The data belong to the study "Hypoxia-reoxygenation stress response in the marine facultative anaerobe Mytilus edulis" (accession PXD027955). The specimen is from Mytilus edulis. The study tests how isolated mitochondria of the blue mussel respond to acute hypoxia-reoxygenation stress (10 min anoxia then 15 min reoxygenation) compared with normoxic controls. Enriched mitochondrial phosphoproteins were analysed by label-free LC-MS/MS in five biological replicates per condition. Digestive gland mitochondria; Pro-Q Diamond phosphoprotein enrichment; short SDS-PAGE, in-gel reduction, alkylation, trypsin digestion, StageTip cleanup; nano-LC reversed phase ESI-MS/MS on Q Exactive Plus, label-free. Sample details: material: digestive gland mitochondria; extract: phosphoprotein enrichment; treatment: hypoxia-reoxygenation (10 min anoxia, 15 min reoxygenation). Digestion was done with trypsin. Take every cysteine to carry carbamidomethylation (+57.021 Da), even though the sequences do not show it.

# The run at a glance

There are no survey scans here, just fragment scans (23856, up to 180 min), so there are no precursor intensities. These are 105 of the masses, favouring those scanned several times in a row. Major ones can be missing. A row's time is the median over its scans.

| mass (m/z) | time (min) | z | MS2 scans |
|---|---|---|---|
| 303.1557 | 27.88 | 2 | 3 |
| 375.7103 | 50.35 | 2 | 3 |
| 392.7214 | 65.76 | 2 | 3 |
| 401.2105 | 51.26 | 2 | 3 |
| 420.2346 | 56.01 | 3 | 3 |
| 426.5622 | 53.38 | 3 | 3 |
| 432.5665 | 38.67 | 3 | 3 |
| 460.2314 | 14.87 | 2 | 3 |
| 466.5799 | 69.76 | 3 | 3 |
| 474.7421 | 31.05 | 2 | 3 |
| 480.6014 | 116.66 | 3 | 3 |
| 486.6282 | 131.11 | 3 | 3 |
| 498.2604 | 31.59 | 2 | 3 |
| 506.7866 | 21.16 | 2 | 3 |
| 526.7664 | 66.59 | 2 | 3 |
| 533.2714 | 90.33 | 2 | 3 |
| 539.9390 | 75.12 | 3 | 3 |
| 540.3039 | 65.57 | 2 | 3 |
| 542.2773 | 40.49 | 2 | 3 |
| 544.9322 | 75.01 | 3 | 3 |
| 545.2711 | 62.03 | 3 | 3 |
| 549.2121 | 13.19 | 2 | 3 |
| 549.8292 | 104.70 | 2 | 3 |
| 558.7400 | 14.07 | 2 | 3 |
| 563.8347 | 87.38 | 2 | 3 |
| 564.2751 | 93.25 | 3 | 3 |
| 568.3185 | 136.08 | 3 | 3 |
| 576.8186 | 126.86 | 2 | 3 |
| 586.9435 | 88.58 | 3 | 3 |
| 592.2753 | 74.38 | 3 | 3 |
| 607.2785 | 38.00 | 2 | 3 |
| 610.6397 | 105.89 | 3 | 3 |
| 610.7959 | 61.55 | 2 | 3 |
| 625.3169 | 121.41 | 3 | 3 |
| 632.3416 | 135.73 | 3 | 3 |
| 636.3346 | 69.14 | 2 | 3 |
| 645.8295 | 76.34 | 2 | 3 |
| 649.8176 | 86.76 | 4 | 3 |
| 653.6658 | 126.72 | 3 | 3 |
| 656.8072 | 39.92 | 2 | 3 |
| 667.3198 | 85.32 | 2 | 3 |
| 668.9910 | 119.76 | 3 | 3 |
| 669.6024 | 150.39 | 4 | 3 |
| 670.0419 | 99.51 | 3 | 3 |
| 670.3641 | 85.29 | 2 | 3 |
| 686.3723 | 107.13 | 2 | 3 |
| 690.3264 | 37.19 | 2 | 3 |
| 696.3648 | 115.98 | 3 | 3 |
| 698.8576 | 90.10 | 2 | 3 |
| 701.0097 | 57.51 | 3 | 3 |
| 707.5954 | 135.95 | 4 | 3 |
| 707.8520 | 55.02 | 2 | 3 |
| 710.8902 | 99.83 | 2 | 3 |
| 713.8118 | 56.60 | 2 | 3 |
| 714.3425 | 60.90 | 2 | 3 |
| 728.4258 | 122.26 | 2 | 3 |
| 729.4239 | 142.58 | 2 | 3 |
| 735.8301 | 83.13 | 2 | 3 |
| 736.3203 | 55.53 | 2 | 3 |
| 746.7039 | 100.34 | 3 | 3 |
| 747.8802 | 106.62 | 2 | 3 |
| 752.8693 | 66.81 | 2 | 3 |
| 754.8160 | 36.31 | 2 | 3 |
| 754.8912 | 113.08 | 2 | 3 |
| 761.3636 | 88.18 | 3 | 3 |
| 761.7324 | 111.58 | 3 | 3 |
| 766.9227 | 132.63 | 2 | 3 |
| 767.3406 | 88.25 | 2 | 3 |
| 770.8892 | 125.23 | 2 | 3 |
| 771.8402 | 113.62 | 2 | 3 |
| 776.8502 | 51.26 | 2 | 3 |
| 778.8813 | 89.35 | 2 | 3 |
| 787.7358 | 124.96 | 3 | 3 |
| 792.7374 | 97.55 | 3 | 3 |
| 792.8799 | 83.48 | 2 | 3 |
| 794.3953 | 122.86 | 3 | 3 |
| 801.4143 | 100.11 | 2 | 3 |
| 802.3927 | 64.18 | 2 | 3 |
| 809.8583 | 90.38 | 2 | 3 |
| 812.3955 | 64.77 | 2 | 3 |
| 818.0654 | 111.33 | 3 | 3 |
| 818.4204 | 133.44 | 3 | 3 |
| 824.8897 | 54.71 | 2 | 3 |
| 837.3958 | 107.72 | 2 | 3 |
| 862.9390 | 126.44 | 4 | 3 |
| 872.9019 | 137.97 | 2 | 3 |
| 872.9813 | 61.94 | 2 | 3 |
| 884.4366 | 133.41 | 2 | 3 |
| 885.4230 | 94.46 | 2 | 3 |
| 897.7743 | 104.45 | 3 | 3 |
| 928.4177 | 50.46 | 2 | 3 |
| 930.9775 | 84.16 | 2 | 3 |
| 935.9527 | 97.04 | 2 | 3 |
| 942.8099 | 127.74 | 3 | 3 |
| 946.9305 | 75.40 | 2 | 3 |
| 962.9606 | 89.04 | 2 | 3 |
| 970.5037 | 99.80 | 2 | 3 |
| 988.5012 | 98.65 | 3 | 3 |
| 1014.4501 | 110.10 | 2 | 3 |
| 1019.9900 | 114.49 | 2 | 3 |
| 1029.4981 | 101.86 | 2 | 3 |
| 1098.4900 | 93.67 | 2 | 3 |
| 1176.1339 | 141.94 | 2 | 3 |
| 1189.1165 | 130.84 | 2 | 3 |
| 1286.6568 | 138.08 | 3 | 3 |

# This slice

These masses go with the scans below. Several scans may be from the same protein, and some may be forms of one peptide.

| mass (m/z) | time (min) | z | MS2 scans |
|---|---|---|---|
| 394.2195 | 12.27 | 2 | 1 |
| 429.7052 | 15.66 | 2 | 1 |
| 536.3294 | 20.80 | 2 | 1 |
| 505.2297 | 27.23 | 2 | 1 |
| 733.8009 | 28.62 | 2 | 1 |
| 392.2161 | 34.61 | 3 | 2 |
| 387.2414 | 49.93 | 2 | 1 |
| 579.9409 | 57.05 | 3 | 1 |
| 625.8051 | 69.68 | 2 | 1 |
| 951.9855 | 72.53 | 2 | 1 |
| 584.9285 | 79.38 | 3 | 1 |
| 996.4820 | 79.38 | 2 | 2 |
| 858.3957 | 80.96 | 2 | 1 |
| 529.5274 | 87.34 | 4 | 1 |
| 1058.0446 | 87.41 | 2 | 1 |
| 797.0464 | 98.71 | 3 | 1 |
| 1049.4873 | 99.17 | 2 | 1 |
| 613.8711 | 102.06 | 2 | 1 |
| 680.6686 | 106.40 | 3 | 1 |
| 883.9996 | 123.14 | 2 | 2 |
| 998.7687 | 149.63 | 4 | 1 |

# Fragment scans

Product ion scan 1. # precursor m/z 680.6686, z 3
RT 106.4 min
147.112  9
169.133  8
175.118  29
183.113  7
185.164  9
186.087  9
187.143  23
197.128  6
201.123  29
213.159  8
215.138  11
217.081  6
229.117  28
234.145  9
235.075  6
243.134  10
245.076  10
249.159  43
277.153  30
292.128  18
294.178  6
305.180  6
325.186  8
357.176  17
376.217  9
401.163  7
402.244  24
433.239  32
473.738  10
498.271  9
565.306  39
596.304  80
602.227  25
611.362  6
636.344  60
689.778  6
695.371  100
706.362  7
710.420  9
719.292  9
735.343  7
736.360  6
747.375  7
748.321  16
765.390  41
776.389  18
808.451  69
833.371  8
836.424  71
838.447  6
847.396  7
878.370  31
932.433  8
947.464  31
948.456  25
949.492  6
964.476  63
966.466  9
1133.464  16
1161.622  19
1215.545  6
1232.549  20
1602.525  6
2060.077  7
Call: LDGDLSM[+15.9949]VGDNVIVYGAASK [firm, 99%]
Peaks accounted for: 147.11 (y1); 201.12 (a2); 229.12 (b2); 234.15 (y2); 292.13 (int. YGA); 305.18 (y3); 376.22 (y4); 401.16 (b4); 433.24 (y5); 596.30 (y6); 695.37 (y7); 748.32 (b7); 808.45 (y8); 847.40 (b8); 1133.46 (b11); 1232.55 (b12)

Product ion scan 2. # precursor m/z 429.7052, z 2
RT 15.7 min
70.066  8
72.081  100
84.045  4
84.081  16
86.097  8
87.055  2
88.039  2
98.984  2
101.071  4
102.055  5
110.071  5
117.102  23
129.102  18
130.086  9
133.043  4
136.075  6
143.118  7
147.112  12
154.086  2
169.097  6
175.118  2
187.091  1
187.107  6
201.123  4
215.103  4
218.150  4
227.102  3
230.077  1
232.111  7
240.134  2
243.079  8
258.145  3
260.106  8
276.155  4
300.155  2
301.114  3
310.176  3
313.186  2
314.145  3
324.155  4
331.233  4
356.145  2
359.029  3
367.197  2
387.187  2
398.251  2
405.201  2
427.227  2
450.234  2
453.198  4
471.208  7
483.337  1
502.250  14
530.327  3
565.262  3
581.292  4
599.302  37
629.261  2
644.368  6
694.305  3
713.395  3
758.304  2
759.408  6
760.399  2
Call: VCPPEEK [firm, 99%]
Peaks accounted for: 70.07 (P immonium); 72.08 (V immonium); 84.05 (E-18 immonium); 84.08 (K-17 immonium); 102.06 (E immonium); 129.10 (y1-18); 130.09 (y1-17); 133.04 (C(cam) immonium); 147.11 (y1); 227.10 (int. PE); 232.11 (a2); 258.15 (y2-18); 260.11 (b2); 276.16 (y2); 300.16 (y5^2); 324.16 (int. PPE); 356.15 (int. PEE); 387.19 (y3-18); 405.20 (y3); 453.20 (int. PPEE); 502.25 (y4); 581.29 (y5-18); 599.30 (y5)

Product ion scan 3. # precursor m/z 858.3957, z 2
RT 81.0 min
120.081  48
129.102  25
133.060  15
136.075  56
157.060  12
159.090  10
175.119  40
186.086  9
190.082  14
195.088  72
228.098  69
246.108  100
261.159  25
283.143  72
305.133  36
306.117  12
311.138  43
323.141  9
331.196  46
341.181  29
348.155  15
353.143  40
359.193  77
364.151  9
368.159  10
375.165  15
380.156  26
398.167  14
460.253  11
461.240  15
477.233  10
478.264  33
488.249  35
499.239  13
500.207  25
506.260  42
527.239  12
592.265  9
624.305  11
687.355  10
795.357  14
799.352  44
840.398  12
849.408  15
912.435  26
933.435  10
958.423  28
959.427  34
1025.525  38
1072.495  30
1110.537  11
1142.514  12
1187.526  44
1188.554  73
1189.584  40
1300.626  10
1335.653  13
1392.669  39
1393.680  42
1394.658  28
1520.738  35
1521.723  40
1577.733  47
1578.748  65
Call: none found

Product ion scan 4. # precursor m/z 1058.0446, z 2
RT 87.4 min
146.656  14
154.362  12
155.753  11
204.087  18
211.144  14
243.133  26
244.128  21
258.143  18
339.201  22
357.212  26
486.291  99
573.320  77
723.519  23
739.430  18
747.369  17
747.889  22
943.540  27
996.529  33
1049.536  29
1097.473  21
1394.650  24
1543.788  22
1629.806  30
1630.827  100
Call: DKLESQNDLEKELSPLEK [good, 90%]
Peaks accounted for: 211.14 (int. PL); 243.13 (int. LE); 244.13 (b2); 258.14 (y2-18); 339.20 (b3-18); 357.21 (b3); 486.29 (y4); 573.32 (y5); 943.54 (y8); 1049.54 (precursor-17^2); 1629.81 (b14)

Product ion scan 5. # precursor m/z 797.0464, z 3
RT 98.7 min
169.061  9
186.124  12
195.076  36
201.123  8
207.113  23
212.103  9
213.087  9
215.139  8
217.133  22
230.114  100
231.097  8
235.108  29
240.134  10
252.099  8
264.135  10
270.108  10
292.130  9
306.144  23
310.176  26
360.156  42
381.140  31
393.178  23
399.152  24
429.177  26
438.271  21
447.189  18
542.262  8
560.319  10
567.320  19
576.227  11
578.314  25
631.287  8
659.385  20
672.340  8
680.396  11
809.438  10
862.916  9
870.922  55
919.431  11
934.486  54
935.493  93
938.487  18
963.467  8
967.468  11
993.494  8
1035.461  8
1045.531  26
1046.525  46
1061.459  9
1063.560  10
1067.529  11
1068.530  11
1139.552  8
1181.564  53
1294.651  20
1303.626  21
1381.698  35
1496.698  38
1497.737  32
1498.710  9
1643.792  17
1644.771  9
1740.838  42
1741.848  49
Call: TQYAANPFDSINEEEIEKYK [firm, 99%]
Peaks accounted for: 201.12 (int. SI); 207.11 (int. YA-28); 212.10 (b2-18); 213.09 (b2-17); 230.11 (b2); 235.11 (int. YA); 264.14 (int. QY-28); 292.13 (int. QY); 306.14 (int. YAA); 310.18 (y2); 360.16 (int. PFD); 393.18 (b3); 438.27 (y3); 447.19 (b4-17); 567.32 (y4); 631.29 (b6-18); 680.40 (y5); 809.44 (y6); 870.92 (y14^2); 919.43 (y15-17^2); 938.49 (y7); 963.47 (y16^2); 1067.53 (y8); 1068.53 (y8 13C); 1181.56 (y9); 1294.65 (y10); 1381.70 (y11); 1496.70 (y12); 1643.79 (y13); 1740.84 (y14); 1741.85 (y14 13C)

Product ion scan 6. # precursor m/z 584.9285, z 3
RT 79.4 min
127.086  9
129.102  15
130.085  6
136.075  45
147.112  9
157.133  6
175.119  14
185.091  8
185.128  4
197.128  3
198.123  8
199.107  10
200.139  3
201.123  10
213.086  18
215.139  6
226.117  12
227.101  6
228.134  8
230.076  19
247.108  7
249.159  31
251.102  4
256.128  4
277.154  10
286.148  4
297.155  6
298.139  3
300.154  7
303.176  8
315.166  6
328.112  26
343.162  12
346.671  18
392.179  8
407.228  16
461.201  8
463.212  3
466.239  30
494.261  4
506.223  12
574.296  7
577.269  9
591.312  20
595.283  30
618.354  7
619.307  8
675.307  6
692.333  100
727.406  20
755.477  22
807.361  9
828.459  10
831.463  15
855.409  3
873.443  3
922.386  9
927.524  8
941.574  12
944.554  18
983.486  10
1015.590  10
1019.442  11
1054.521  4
Call: YIDNIDPDDPEYQR [firm, 99%]
Peaks accounted for: 136.08 (Y immonium); 175.12 (y1); 185.09 (int. DP-28); 199.11 (int. PE-28); 200.14 (int. NI-28); 213.09 (int. DP); 227.10 (int. PE); 228.13 (int. NI); 230.08 (int. DN); 249.16 (a2); 277.15 (b2); 286.15 (y2-17); 303.18 (y2); 328.11 (int. DPD); 343.16 (int. IDN); 346.67 (y5^2); 392.18 (b3); 466.24 (y3); 506.22 (b4); 577.27 (y4-18); 595.28 (y4); 619.31 (b5); 675.31 (y5-17); 692.33 (y5); 807.36 (y6); 922.39 (y7); 1019.44 (y8)
Another precursor seems to contribute: LADYIPSPYK, 2+, precursor 583.81. Ions: 147.11 (y1); 185.13 (b2); 300.15 (b3); 407.23 (y3); 494.26 (y4); 591.31 (y5)

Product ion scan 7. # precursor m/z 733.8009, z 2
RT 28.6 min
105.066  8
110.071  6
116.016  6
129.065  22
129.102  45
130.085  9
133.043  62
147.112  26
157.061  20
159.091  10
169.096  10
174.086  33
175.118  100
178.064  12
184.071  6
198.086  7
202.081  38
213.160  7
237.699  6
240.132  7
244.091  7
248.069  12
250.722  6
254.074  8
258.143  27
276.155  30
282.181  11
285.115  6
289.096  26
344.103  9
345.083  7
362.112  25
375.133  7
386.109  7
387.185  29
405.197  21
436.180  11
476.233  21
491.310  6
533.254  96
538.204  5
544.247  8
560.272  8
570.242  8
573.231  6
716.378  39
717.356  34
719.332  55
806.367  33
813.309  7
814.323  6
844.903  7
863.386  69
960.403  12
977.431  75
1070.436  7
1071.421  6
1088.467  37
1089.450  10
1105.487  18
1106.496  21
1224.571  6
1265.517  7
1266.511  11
Call: NSCQNGSWGAEEK [firm, 99%]
Peaks accounted for: 129.07 (int. GA); 129.10 (y1-18); 130.09 (y1-17); 133.04 (C(cam) immonium); 147.11 (y1); 159.09 (W immonium); 174.09 (a2); 184.07 (b2-18); 202.08 (b2); 248.07 (int. SC); 258.14 (y2-18); 276.16 (y2); 289.10 (int. CQ); 344.10 (b3-18); 345.08 (b3-17); 362.11 (b3); 387.19 (y3-18); 405.20 (y3); 476.23 (y4); 533.25 (y5); 544.25 (y10-18^2); 719.33 (y6); 806.37 (y7); 863.39 (y8); 960.40 (y9-17); 977.43 (y9); 1088.47 (y10-17); 1105.49 (y10); 1106.50 (y10 13C); 1265.52 (y11); 1266.51 (y11 13C)

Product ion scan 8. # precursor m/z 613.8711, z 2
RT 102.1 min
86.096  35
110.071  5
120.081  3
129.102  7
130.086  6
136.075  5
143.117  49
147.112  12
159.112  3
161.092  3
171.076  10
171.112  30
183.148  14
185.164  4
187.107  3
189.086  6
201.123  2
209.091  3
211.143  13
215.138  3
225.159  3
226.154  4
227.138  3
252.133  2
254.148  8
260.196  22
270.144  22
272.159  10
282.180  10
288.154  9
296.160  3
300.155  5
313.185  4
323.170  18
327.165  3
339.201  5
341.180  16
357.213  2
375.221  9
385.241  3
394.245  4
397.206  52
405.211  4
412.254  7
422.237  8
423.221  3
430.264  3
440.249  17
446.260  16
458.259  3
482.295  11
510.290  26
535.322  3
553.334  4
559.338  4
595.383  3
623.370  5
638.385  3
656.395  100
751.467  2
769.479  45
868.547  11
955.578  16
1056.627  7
Call: GLTSVIPIADIK [firm, 99%]
Peaks accounted for: 86.10 (L/I immonium); 129.10 (y1-18); 130.09 (y1-17); 143.12 (a2); 147.11 (y1); 159.11 (int. SV-28); 161.09 (int. TS-28); 171.08 (int. TS-18); 171.11 (b2); 183.15 (int. IP-28); 187.11 (int. SV); 189.09 (int. TS); 211.14 (int. IP); 215.14 (int. LT); 254.15 (b3-18); 260.20 (y2); 270.14 (int. TSV-18); 272.16 (b3); 282.18 (int. PIA); 288.15 (int. TSV); 300.16 (int. IAD); 341.18 (b4-18); 357.21 (y3-18); 375.22 (y3); 385.24 (y7^2); 397.21 (int. PIAD); 430.26 (a5); 440.25 (b5-18); 446.26 (y4); 458.26 (b5); 510.29 (int. PIADI); 553.33 (b6-18); 559.34 (y5); 638.39 (y6-18); 656.40 (y6); 751.47 (y7-18); 769.48 (y7); 868.55 (y8); 955.58 (y9); 1056.63 (y10)

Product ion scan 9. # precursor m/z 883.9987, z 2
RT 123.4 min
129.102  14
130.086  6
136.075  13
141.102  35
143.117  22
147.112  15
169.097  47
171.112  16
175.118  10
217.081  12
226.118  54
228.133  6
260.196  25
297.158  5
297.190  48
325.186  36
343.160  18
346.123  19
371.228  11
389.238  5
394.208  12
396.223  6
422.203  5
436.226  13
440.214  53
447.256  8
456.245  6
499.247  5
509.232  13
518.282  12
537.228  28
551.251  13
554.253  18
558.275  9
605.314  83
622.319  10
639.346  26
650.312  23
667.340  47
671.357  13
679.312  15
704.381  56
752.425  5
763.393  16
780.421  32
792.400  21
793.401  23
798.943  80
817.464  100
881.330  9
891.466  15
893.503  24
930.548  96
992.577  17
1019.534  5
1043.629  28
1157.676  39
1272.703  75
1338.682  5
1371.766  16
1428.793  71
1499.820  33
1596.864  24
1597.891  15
Call: AVPAGVDNLILVSEEIK [firm, 99%]
Peaks accounted for: 129.10 (y1-18); 130.09 (y1-17); 141.10 (int. PA-28); 143.12 (a2); 147.11 (y1); 169.10 (int. PA); 171.11 (b2); 217.08 (int. SE); 226.12 (int. PAG); 228.13 (int. NL); 260.20 (y2); 325.19 (int. VPAG); 343.16 (int. DNL); 346.12 (int. SEE); 371.23 (y3-18); 389.24 (y3); 396.22 (b5); 440.21 (int. PAGVD); 456.25 (int. DNLI); 518.28 (y4); 554.25 (int. PAGVDN); 605.31 (y5); 704.38 (y6); 798.94 (y15^2); 817.46 (y7); 930.55 (y8); 1043.63 (y9); 1157.68 (y10); 1272.70 (y11); 1371.77 (y12); 1428.79 (y13); 1499.82 (y14); 1596.86 (y15)

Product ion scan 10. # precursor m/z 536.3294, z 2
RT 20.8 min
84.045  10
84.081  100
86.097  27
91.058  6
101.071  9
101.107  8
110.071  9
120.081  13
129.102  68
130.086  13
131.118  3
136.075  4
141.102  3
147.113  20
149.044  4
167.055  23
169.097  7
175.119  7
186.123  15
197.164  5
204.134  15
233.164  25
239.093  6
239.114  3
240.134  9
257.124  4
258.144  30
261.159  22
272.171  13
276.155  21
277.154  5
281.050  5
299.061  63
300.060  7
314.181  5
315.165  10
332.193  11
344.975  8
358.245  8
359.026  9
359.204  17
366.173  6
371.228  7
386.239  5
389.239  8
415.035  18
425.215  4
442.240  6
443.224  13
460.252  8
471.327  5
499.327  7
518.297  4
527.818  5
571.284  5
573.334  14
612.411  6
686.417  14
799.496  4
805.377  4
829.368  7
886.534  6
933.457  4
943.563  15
Call: KGSILIQQGK [firm, 99%]
Peaks accounted for: 84.05 (Q-17 immonium); 84.08 (K-17 immonium); 86.10 (L/I immonium); 101.07 (Q immonium); 101.11 (a1); 129.10 (y1-18); 130.09 (y1-17); 147.11 (y1); 169.10 (b2-17); 186.12 (b2); 204.13 (y2); 240.13 (int. GSI-18); 258.14 (int. GSI); 314.18 (y3-18); 315.17 (y3-17); 332.19 (y3); 358.25 (a4); 371.23 (int. GSIL); 386.24 (b4); 442.24 (y4-18); 443.22 (y4-17); 460.25 (y4); 471.33 (a5); 499.33 (b5); 527.82 (precursor-17^2); 573.33 (y5); 612.41 (b6); 686.42 (y6); 799.50 (y7); 886.53 (y8); 943.56 (y9)

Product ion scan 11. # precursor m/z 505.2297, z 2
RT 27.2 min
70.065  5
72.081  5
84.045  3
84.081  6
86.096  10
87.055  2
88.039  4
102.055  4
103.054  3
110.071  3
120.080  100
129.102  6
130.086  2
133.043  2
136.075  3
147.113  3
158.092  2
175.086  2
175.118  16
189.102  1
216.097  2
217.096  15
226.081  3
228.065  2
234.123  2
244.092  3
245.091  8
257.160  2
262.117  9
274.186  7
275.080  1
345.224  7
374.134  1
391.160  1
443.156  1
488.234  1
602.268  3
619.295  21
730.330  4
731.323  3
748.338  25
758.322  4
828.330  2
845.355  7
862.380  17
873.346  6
Call: FNENCAVR [firm, 99%]
Peaks accounted for: 72.08 (V immonium); 84.05 (E-18 immonium); 87.06 (N immonium); 102.06 (E immonium); 120.08 (F immonium); 133.04 (C(cam) immonium); 158.09 (y1-17); 175.12 (y1); 216.10 (int. NE-28); 226.08 (int. NE-18); 234.12 (a2); 244.09 (int. NE); 245.09 (b2-17); 257.16 (y2-17); 262.12 (b2); 274.19 (y2); 275.08 (int. NC); 345.22 (y3); 374.13 (b3-17); 391.16 (b3); 602.27 (y5-17); 619.30 (y5); 730.33 (y6-18); 748.34 (y6); 845.36 (y7-17); 862.38 (y7)

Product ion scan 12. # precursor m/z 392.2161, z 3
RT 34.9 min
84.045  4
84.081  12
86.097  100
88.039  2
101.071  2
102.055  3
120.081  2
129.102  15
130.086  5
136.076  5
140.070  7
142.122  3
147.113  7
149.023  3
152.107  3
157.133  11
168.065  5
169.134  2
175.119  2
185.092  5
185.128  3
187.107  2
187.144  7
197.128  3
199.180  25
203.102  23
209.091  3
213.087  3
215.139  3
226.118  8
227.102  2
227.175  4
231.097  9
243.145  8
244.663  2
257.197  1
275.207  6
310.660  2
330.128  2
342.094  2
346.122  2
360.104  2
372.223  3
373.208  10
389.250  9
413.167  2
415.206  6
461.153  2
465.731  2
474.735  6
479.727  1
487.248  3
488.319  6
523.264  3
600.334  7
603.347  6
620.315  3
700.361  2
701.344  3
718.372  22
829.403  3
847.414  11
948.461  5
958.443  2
Call: LLTEDDVNKK [firm, 99%]
Peaks accounted for: 84.05 (E-18 immonium); 84.08 (K-17 immonium); 86.10 (L/I immonium); 88.04 (D immonium); 102.06 (E immonium); 129.10 (y1-18); 130.09 (y1-17); 147.11 (y1); 187.14 (int. LT-28); 197.13 (int. LT-18); 199.18 (a2); 203.10 (int. TE-28); 213.09 (int. TE-18); 215.14 (int. LT); 227.18 (b2); 231.10 (int. TE); 243.15 (int. NK); 244.66 (y4^2); 257.20 (y2-18); 275.21 (y2); 330.13 (int. DDV); 342.09 (int. EDD-18); 346.12 (int. TED); 360.10 (int. EDD); 372.22 (y3-17); 389.25 (y3); 415.21 (y7-18^2); 461.15 (int. TEDD); 465.73 (y8-18^2); 474.74 (y8^2); 488.32 (y4); 603.35 (y5); 700.36 (y6-18); 701.34 (y6-17); 718.37 (y6); 829.40 (y7-18); 847.41 (y7); 948.46 (y8)

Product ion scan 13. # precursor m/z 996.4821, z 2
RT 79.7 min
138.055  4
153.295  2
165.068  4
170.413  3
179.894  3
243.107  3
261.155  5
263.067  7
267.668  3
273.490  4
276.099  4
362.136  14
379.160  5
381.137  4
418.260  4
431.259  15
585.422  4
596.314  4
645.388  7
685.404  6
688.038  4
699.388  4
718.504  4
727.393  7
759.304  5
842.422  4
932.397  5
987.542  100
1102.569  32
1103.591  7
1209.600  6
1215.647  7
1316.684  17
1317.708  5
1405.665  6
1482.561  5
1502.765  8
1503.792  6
Call: VDM[+15.9949]QGETIDPGSTTLGINK [firm, 99%]
Peaks accounted for: 261.16 (y2); 263.07 (int. DM[+15.9949]); 276.10 (int. M[+15.9949]Q); 362.14 (b3); 431.26 (y4); 645.39 (y6); 987.54 (y10); 1102.57 (y11); 1215.65 (y12); 1502.77 (y15)

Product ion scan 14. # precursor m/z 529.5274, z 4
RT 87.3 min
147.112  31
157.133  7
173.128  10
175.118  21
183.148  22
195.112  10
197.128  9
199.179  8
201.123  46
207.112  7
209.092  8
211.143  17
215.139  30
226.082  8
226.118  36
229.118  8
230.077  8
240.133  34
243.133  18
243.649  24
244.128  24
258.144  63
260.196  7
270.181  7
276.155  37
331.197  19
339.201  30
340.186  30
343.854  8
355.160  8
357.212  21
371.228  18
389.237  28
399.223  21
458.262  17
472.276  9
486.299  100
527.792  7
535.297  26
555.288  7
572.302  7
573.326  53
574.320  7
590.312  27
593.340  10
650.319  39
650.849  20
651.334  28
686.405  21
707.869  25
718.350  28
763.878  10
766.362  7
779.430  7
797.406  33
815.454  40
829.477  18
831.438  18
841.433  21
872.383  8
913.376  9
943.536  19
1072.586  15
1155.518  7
Same neutral mass as scan 4, at another charge and at about the same time. Shared peaks include that scan's b2, b3, y4, y5 and y8.
Call: DKLESQNDLEKELSPLEK [firm, 99%]
Peaks accounted for: 147.11 (y1); 173.13 (int. LS-28); 183.15 (int. PL-28); 201.12 (int. LS); 211.14 (int. PL); 215.14 (int. LE-28); 226.12 (b2-18); 229.12 (int. DL); 230.08 (int. ND); 243.13 (int. LE); 243.65 (y4^2); 244.13 (b2); 258.14 (y2-18); 276.16 (y2); 339.20 (b3-18); 340.19 (b3-17); 357.21 (b3); 371.23 (y3-18); 389.24 (y3); 399.22 (y7-18^2); 458.26 (int. KLES); 472.28 (y8^2); 486.30 (y4); 527.79 (y9-18^2); 573.33 (y5); 593.34 (y10^2); 650.85 (y11^2); 686.41 (y6); 707.87 (y12^2); 815.45 (y7); 913.38 (b8-17); 943.54 (y8); 1072.59 (y9); 1155.52 (b10-17)

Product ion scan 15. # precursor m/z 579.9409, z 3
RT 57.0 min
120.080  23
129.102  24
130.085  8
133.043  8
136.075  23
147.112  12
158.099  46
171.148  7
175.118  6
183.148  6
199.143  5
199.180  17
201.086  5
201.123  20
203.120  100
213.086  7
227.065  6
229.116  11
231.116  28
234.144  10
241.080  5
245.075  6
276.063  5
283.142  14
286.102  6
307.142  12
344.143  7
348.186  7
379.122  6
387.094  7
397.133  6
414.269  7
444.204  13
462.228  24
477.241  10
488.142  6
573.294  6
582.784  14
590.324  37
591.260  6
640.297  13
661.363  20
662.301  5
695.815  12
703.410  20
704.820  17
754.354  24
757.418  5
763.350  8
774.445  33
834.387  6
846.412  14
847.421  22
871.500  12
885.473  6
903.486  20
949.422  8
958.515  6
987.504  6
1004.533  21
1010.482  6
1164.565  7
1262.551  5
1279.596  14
Call: MVVEDCTEALKNNSK [firm, 99%]
Peaks accounted for: 129.10 (y1-18); 130.09 (y1-17); 133.04 (C(cam) immonium); 147.11 (y1); 171.15 (int. VV-28); 199.14 (int. VV); 201.09 (int. EA); 201.12 (int. VE-28); 203.12 (a2); 227.07 (int. ED-18); 229.12 (int. VE); 231.12 (b2); 234.14 (y2); 245.08 (int. ED); 276.06 (int. DC); 344.14 (int. VED); 348.19 (y3); 462.23 (y4); 573.29 (y5-17); 582.78 (y10^2); 590.32 (y5); 640.30 (y11^2); 695.82 (b12^2); 703.41 (y6); 704.82 (y12^2); 754.35 (y13^2); 757.42 (y7-17); 774.45 (y7); 885.47 (y8-18); 903.49 (y8); 987.50 (y9-17); 1004.53 (y9); 1164.57 (y10); 1279.60 (y11)

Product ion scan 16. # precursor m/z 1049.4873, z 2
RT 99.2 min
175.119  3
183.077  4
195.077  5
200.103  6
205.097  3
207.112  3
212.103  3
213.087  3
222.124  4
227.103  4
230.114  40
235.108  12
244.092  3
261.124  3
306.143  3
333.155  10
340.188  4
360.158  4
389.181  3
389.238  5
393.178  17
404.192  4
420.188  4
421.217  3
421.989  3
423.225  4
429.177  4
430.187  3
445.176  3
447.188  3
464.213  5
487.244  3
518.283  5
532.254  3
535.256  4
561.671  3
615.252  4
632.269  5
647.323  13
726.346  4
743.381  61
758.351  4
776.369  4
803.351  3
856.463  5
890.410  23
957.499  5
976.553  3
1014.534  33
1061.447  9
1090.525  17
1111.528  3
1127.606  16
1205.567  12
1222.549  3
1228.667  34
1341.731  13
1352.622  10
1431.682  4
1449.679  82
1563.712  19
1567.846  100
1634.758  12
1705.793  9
Relative to scan 5, the neutral mass is about 291.16 Da lighter. Recurring here: scan 5's b2 and b3. Moved by the same mass: scan 5's y5 to 389.24 (y3 here), y6 to 518.28 (y4 here), y7 to 647.32 (y5 here), y8 to 776.37 (y6 here), y9 to 890.41 (y7 here).
Call: TQYAANPFDSINEEEIEK [firm, 99%]
Peaks accounted for: 207.11 (int. YA-28); 212.10 (b2-18); 213.09 (b2-17); 230.11 (b2); 235.11 (int. YA); 244.09 (int. NE); 306.14 (int. YAA); 360.16 (int. PFD); 389.24 (y3); 393.18 (b3); 420.19 (int. YAAN); 447.19 (b4-17); 464.21 (b4); 518.28 (y4); 535.26 (b5); 632.27 (b6-17); 647.32 (y5); 758.35 (y6-18); 776.37 (y6); 890.41 (y7); 1090.53 (y9); 1205.57 (y10); 1352.62 (y11); 1431.68 (y12-18); 1449.68 (y12); 1563.71 (y13); 1634.76 (y14); 1705.79 (y15)

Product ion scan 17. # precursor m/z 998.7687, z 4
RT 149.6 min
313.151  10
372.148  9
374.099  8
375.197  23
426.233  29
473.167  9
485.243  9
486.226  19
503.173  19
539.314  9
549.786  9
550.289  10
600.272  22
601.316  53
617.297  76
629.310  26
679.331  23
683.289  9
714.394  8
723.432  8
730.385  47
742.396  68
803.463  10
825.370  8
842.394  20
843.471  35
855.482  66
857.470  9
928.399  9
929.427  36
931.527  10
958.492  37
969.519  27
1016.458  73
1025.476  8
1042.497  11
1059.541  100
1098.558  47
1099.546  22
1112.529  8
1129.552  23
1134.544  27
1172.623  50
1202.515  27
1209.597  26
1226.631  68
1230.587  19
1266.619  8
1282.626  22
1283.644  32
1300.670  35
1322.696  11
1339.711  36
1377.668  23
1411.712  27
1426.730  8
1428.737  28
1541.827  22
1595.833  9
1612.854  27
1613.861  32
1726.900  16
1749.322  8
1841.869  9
Call: KELEEIINEQISEGNDPTNLIALQQITDLLNQNNK [firm, 99%]
Peaks accounted for: 313.15 (int. PTN); 372.15 (int. NEQ); 375.20 (y3); 426.23 (int. PTNL); 485.24 (y4-18); 486.23 (y4-17); 539.31 (int. PTNLI); 549.79 (b9^2); 550.29 (b9^2 13C); 600.27 (y5-17); 601.32 (a5); 617.30 (y5); 629.31 (b5); 730.39 (y6); 742.40 (b6); 843.47 (y7); 855.48 (b7); 958.49 (y8); 969.52 (b8); 1042.50 (y9-17); 1059.54 (y9); 1098.56 (b9); 1172.62 (y10); 1209.60 (b10-17); 1226.63 (b10); 1283.64 (y23^2); 1300.67 (y11); 1322.70 (b11-17); 1339.71 (b11); 1411.71 (y12-17); 1426.73 (b12); 1428.74 (y12); 1541.83 (y13); 1595.83 (y14-17); 1612.85 (y14); 1613.86 (y14 13C); 1841.87 (b16)

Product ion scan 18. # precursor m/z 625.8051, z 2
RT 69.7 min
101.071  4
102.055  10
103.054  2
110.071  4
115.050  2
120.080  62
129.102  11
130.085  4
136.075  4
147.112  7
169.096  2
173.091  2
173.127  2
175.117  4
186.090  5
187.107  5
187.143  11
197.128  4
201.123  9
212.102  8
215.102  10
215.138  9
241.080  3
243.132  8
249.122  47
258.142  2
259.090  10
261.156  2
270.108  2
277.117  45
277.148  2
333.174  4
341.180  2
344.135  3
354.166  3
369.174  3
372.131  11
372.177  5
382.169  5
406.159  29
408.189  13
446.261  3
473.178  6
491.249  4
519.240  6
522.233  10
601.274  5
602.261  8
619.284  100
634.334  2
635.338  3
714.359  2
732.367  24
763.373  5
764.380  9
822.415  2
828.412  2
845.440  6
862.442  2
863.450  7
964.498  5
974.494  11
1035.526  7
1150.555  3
Call: FEEIIPNCTK [firm, 99%]
Peaks accounted for: 102.06 (E immonium); 120.08 (F immonium); 129.10 (y1-18); 130.09 (y1-17); 147.11 (y1); 212.10 (int. PN); 215.14 (int. EI-28); 241.08 (int. EE-18); 243.13 (int. EI); 249.12 (a2); 259.09 (int. EE); 277.12 (b2); 354.17 (int. EEI-18); 372.13 (int. PNC); 372.18 (int. EEI); 406.16 (b3); 408.19 (y3); 473.18 (int. PNCT); 491.25 (a4); 519.24 (b4); 522.23 (y4); 601.27 (y5-18); 602.26 (y5-17); 619.28 (y5); 714.36 (y6-18); 732.37 (y6); 974.49 (y8)
Another precursor seems to contribute: VDATVETSLGEK, 2+, precursor 624.82. Ions: 215.10 (b2); 333.17 (y3); 446.26 (y4); 634.33 (y6); 862.44 (y8)

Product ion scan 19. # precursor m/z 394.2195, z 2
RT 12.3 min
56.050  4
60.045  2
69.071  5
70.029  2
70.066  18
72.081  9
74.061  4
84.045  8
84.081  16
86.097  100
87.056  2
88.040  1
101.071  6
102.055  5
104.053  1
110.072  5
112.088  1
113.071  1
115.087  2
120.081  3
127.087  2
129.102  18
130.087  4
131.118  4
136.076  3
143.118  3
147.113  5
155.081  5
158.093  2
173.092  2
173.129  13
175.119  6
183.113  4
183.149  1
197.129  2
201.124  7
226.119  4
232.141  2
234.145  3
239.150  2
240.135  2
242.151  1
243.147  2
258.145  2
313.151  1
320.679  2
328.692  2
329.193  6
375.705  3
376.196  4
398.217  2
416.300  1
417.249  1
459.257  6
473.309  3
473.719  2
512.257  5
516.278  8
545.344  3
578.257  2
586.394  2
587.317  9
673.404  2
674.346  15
Call: ISAGPQSK [firm, 99%]
Peaks accounted for: 60.05 (S immonium); 70.07 (P immonium); 84.05 (Q-17 immonium); 84.08 (K-17 immonium); 86.10 (L/I immonium); 101.07 (Q immonium); 127.09 (int. GP-28); 129.10 (y1-18); 130.09 (y1-17); 147.11 (y1); 155.08 (int. GP); 173.13 (a2); 183.11 (b2-18); 201.12 (b2); 226.12 (int. PQ); 234.15 (y2); 313.15 (int. PQS); 459.26 (y4); 516.28 (y5); 587.32 (y6); 674.35 (y7)

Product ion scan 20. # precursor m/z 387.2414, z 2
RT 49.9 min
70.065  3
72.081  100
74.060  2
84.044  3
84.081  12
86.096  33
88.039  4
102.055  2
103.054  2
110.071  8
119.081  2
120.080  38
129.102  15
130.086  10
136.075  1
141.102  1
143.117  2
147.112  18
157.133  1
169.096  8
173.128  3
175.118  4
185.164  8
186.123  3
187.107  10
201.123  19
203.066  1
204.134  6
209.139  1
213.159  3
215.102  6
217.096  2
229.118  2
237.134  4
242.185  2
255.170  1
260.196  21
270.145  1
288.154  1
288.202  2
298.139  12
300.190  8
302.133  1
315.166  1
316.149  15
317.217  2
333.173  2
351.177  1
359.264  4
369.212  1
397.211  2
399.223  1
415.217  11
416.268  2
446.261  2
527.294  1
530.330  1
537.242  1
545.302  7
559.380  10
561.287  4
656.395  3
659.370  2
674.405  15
Call: VDSLVIK [firm, 99%]
Peaks accounted for: 72.08 (V immonium); 84.08 (K-17 immonium); 86.10 (L/I immonium); 88.04 (D immonium); 129.10 (y1-18); 130.09 (y1-17); 147.11 (y1); 173.13 (int. SL-28); 185.16 (int. LV-28); 187.11 (a2); 201.12 (int. SL); 203.07 (int. DS); 213.16 (int. LV); 215.10 (b2); 242.19 (y2-18); 260.20 (y2); 298.14 (int. DSL-18); 300.19 (int. SLV); 302.13 (b3); 316.15 (int. DSL); 359.26 (y3); 415.22 (b4); 559.38 (y5); 656.40 (y6-18); 674.41 (y6)

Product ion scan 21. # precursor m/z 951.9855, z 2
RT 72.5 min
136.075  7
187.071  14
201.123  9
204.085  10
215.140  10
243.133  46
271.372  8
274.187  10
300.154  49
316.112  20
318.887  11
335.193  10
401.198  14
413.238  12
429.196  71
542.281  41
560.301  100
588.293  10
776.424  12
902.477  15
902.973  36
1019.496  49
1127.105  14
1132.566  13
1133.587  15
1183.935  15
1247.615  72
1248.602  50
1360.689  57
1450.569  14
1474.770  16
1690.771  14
Call: unassigned

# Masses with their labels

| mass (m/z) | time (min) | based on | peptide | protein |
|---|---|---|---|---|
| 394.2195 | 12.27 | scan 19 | ISAGPQSK | ADD (A0A8S3QPR8) |
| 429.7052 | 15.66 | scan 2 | VCPPEEK | TOM70 (A0A8S3TN41) |
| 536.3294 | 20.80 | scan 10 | KGSILIQQGK | TOM70 (A0A8S3TN41) |
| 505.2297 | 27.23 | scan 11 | FNENCAVR | Galectin (A0A8S3UEL1) |
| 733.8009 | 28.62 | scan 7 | NSCQNGSWGAEEK | Galectin (A0A8S3UEL1) |
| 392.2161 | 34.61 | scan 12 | LLTEDDVNKK | TOM70 (A0A8S3TN41) |
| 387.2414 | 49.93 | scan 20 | VDSLVIK | Galectin (A0A8S3UEL1) |
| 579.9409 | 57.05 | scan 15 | MVVEDCTEALKNNSK | TOM70 (A0A8S3TN41) |
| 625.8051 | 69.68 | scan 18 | FEEIIPNCTK | TOM70 (A0A8S3TN41) |
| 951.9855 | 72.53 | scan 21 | no label | - |
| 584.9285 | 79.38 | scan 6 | YIDNIDPDDPEYQR | ADD (A0A8S3QPR8) |
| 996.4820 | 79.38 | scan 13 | VDM[+15.9949]QGETIDPGSTTLGINK | ADD (A0A8S3QPR8) |
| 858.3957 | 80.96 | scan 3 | no label | - |
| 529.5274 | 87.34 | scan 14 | DKLESQNDLEKELSPLEK | TOM70 (A0A8S3TN41) |
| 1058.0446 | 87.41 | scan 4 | DKLESQNDLEKELSPLEK | TOM70 (A0A8S3TN41) |
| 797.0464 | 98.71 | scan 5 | TQYAANPFDSINEEEIEKYK | ADD (A0A8S3QPR8) |
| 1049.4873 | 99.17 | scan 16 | TQYAANPFDSINEEEIEK | ADD (A0A8S3QPR8) |
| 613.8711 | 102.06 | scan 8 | GLTSVIPIADIK | ADD (A0A8S3QPR8) |
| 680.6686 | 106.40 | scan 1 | LDGDLSM[+15.9949]VGDNVIVYGAASK | ADD (A0A8S3QPR8) |
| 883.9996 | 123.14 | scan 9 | AVPAGVDNLILVSEEIK | ADD (A0A8S3QPR8) |
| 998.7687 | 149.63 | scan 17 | KELEEIINEQISEGNDPTNLIALQQITDLLNQNNK | ADD (A0A8S3QPR8) |

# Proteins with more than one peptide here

- Scans 1, 5, 6, 8, 9, 13, 16, 17 and 19: 9 peptides of ADD (MEDL_12448, A0A8S3QPR8). These scans cover residues 16-29, 61-95, 106-117, 186-204, 317-333, 504-511, 530-549 and 565-584 of its 744 residues.
- Scans 2, 4, 10, 12, 14, 15 and 18: 6 peptides of TOM70 (MEDL_47691, A0A8S3TN41). These scans cover residues 17-34, 64-70, 92-106, 228-237, 273-282 and 291-300 of its 445 residues.
- Scans 7, 11 and 20: 3 peptides of Galectin (MEDL_52989, A0A8S3UEL1). These scans cover residues 65-72, 283-295 and 340-346 of its 357 residues.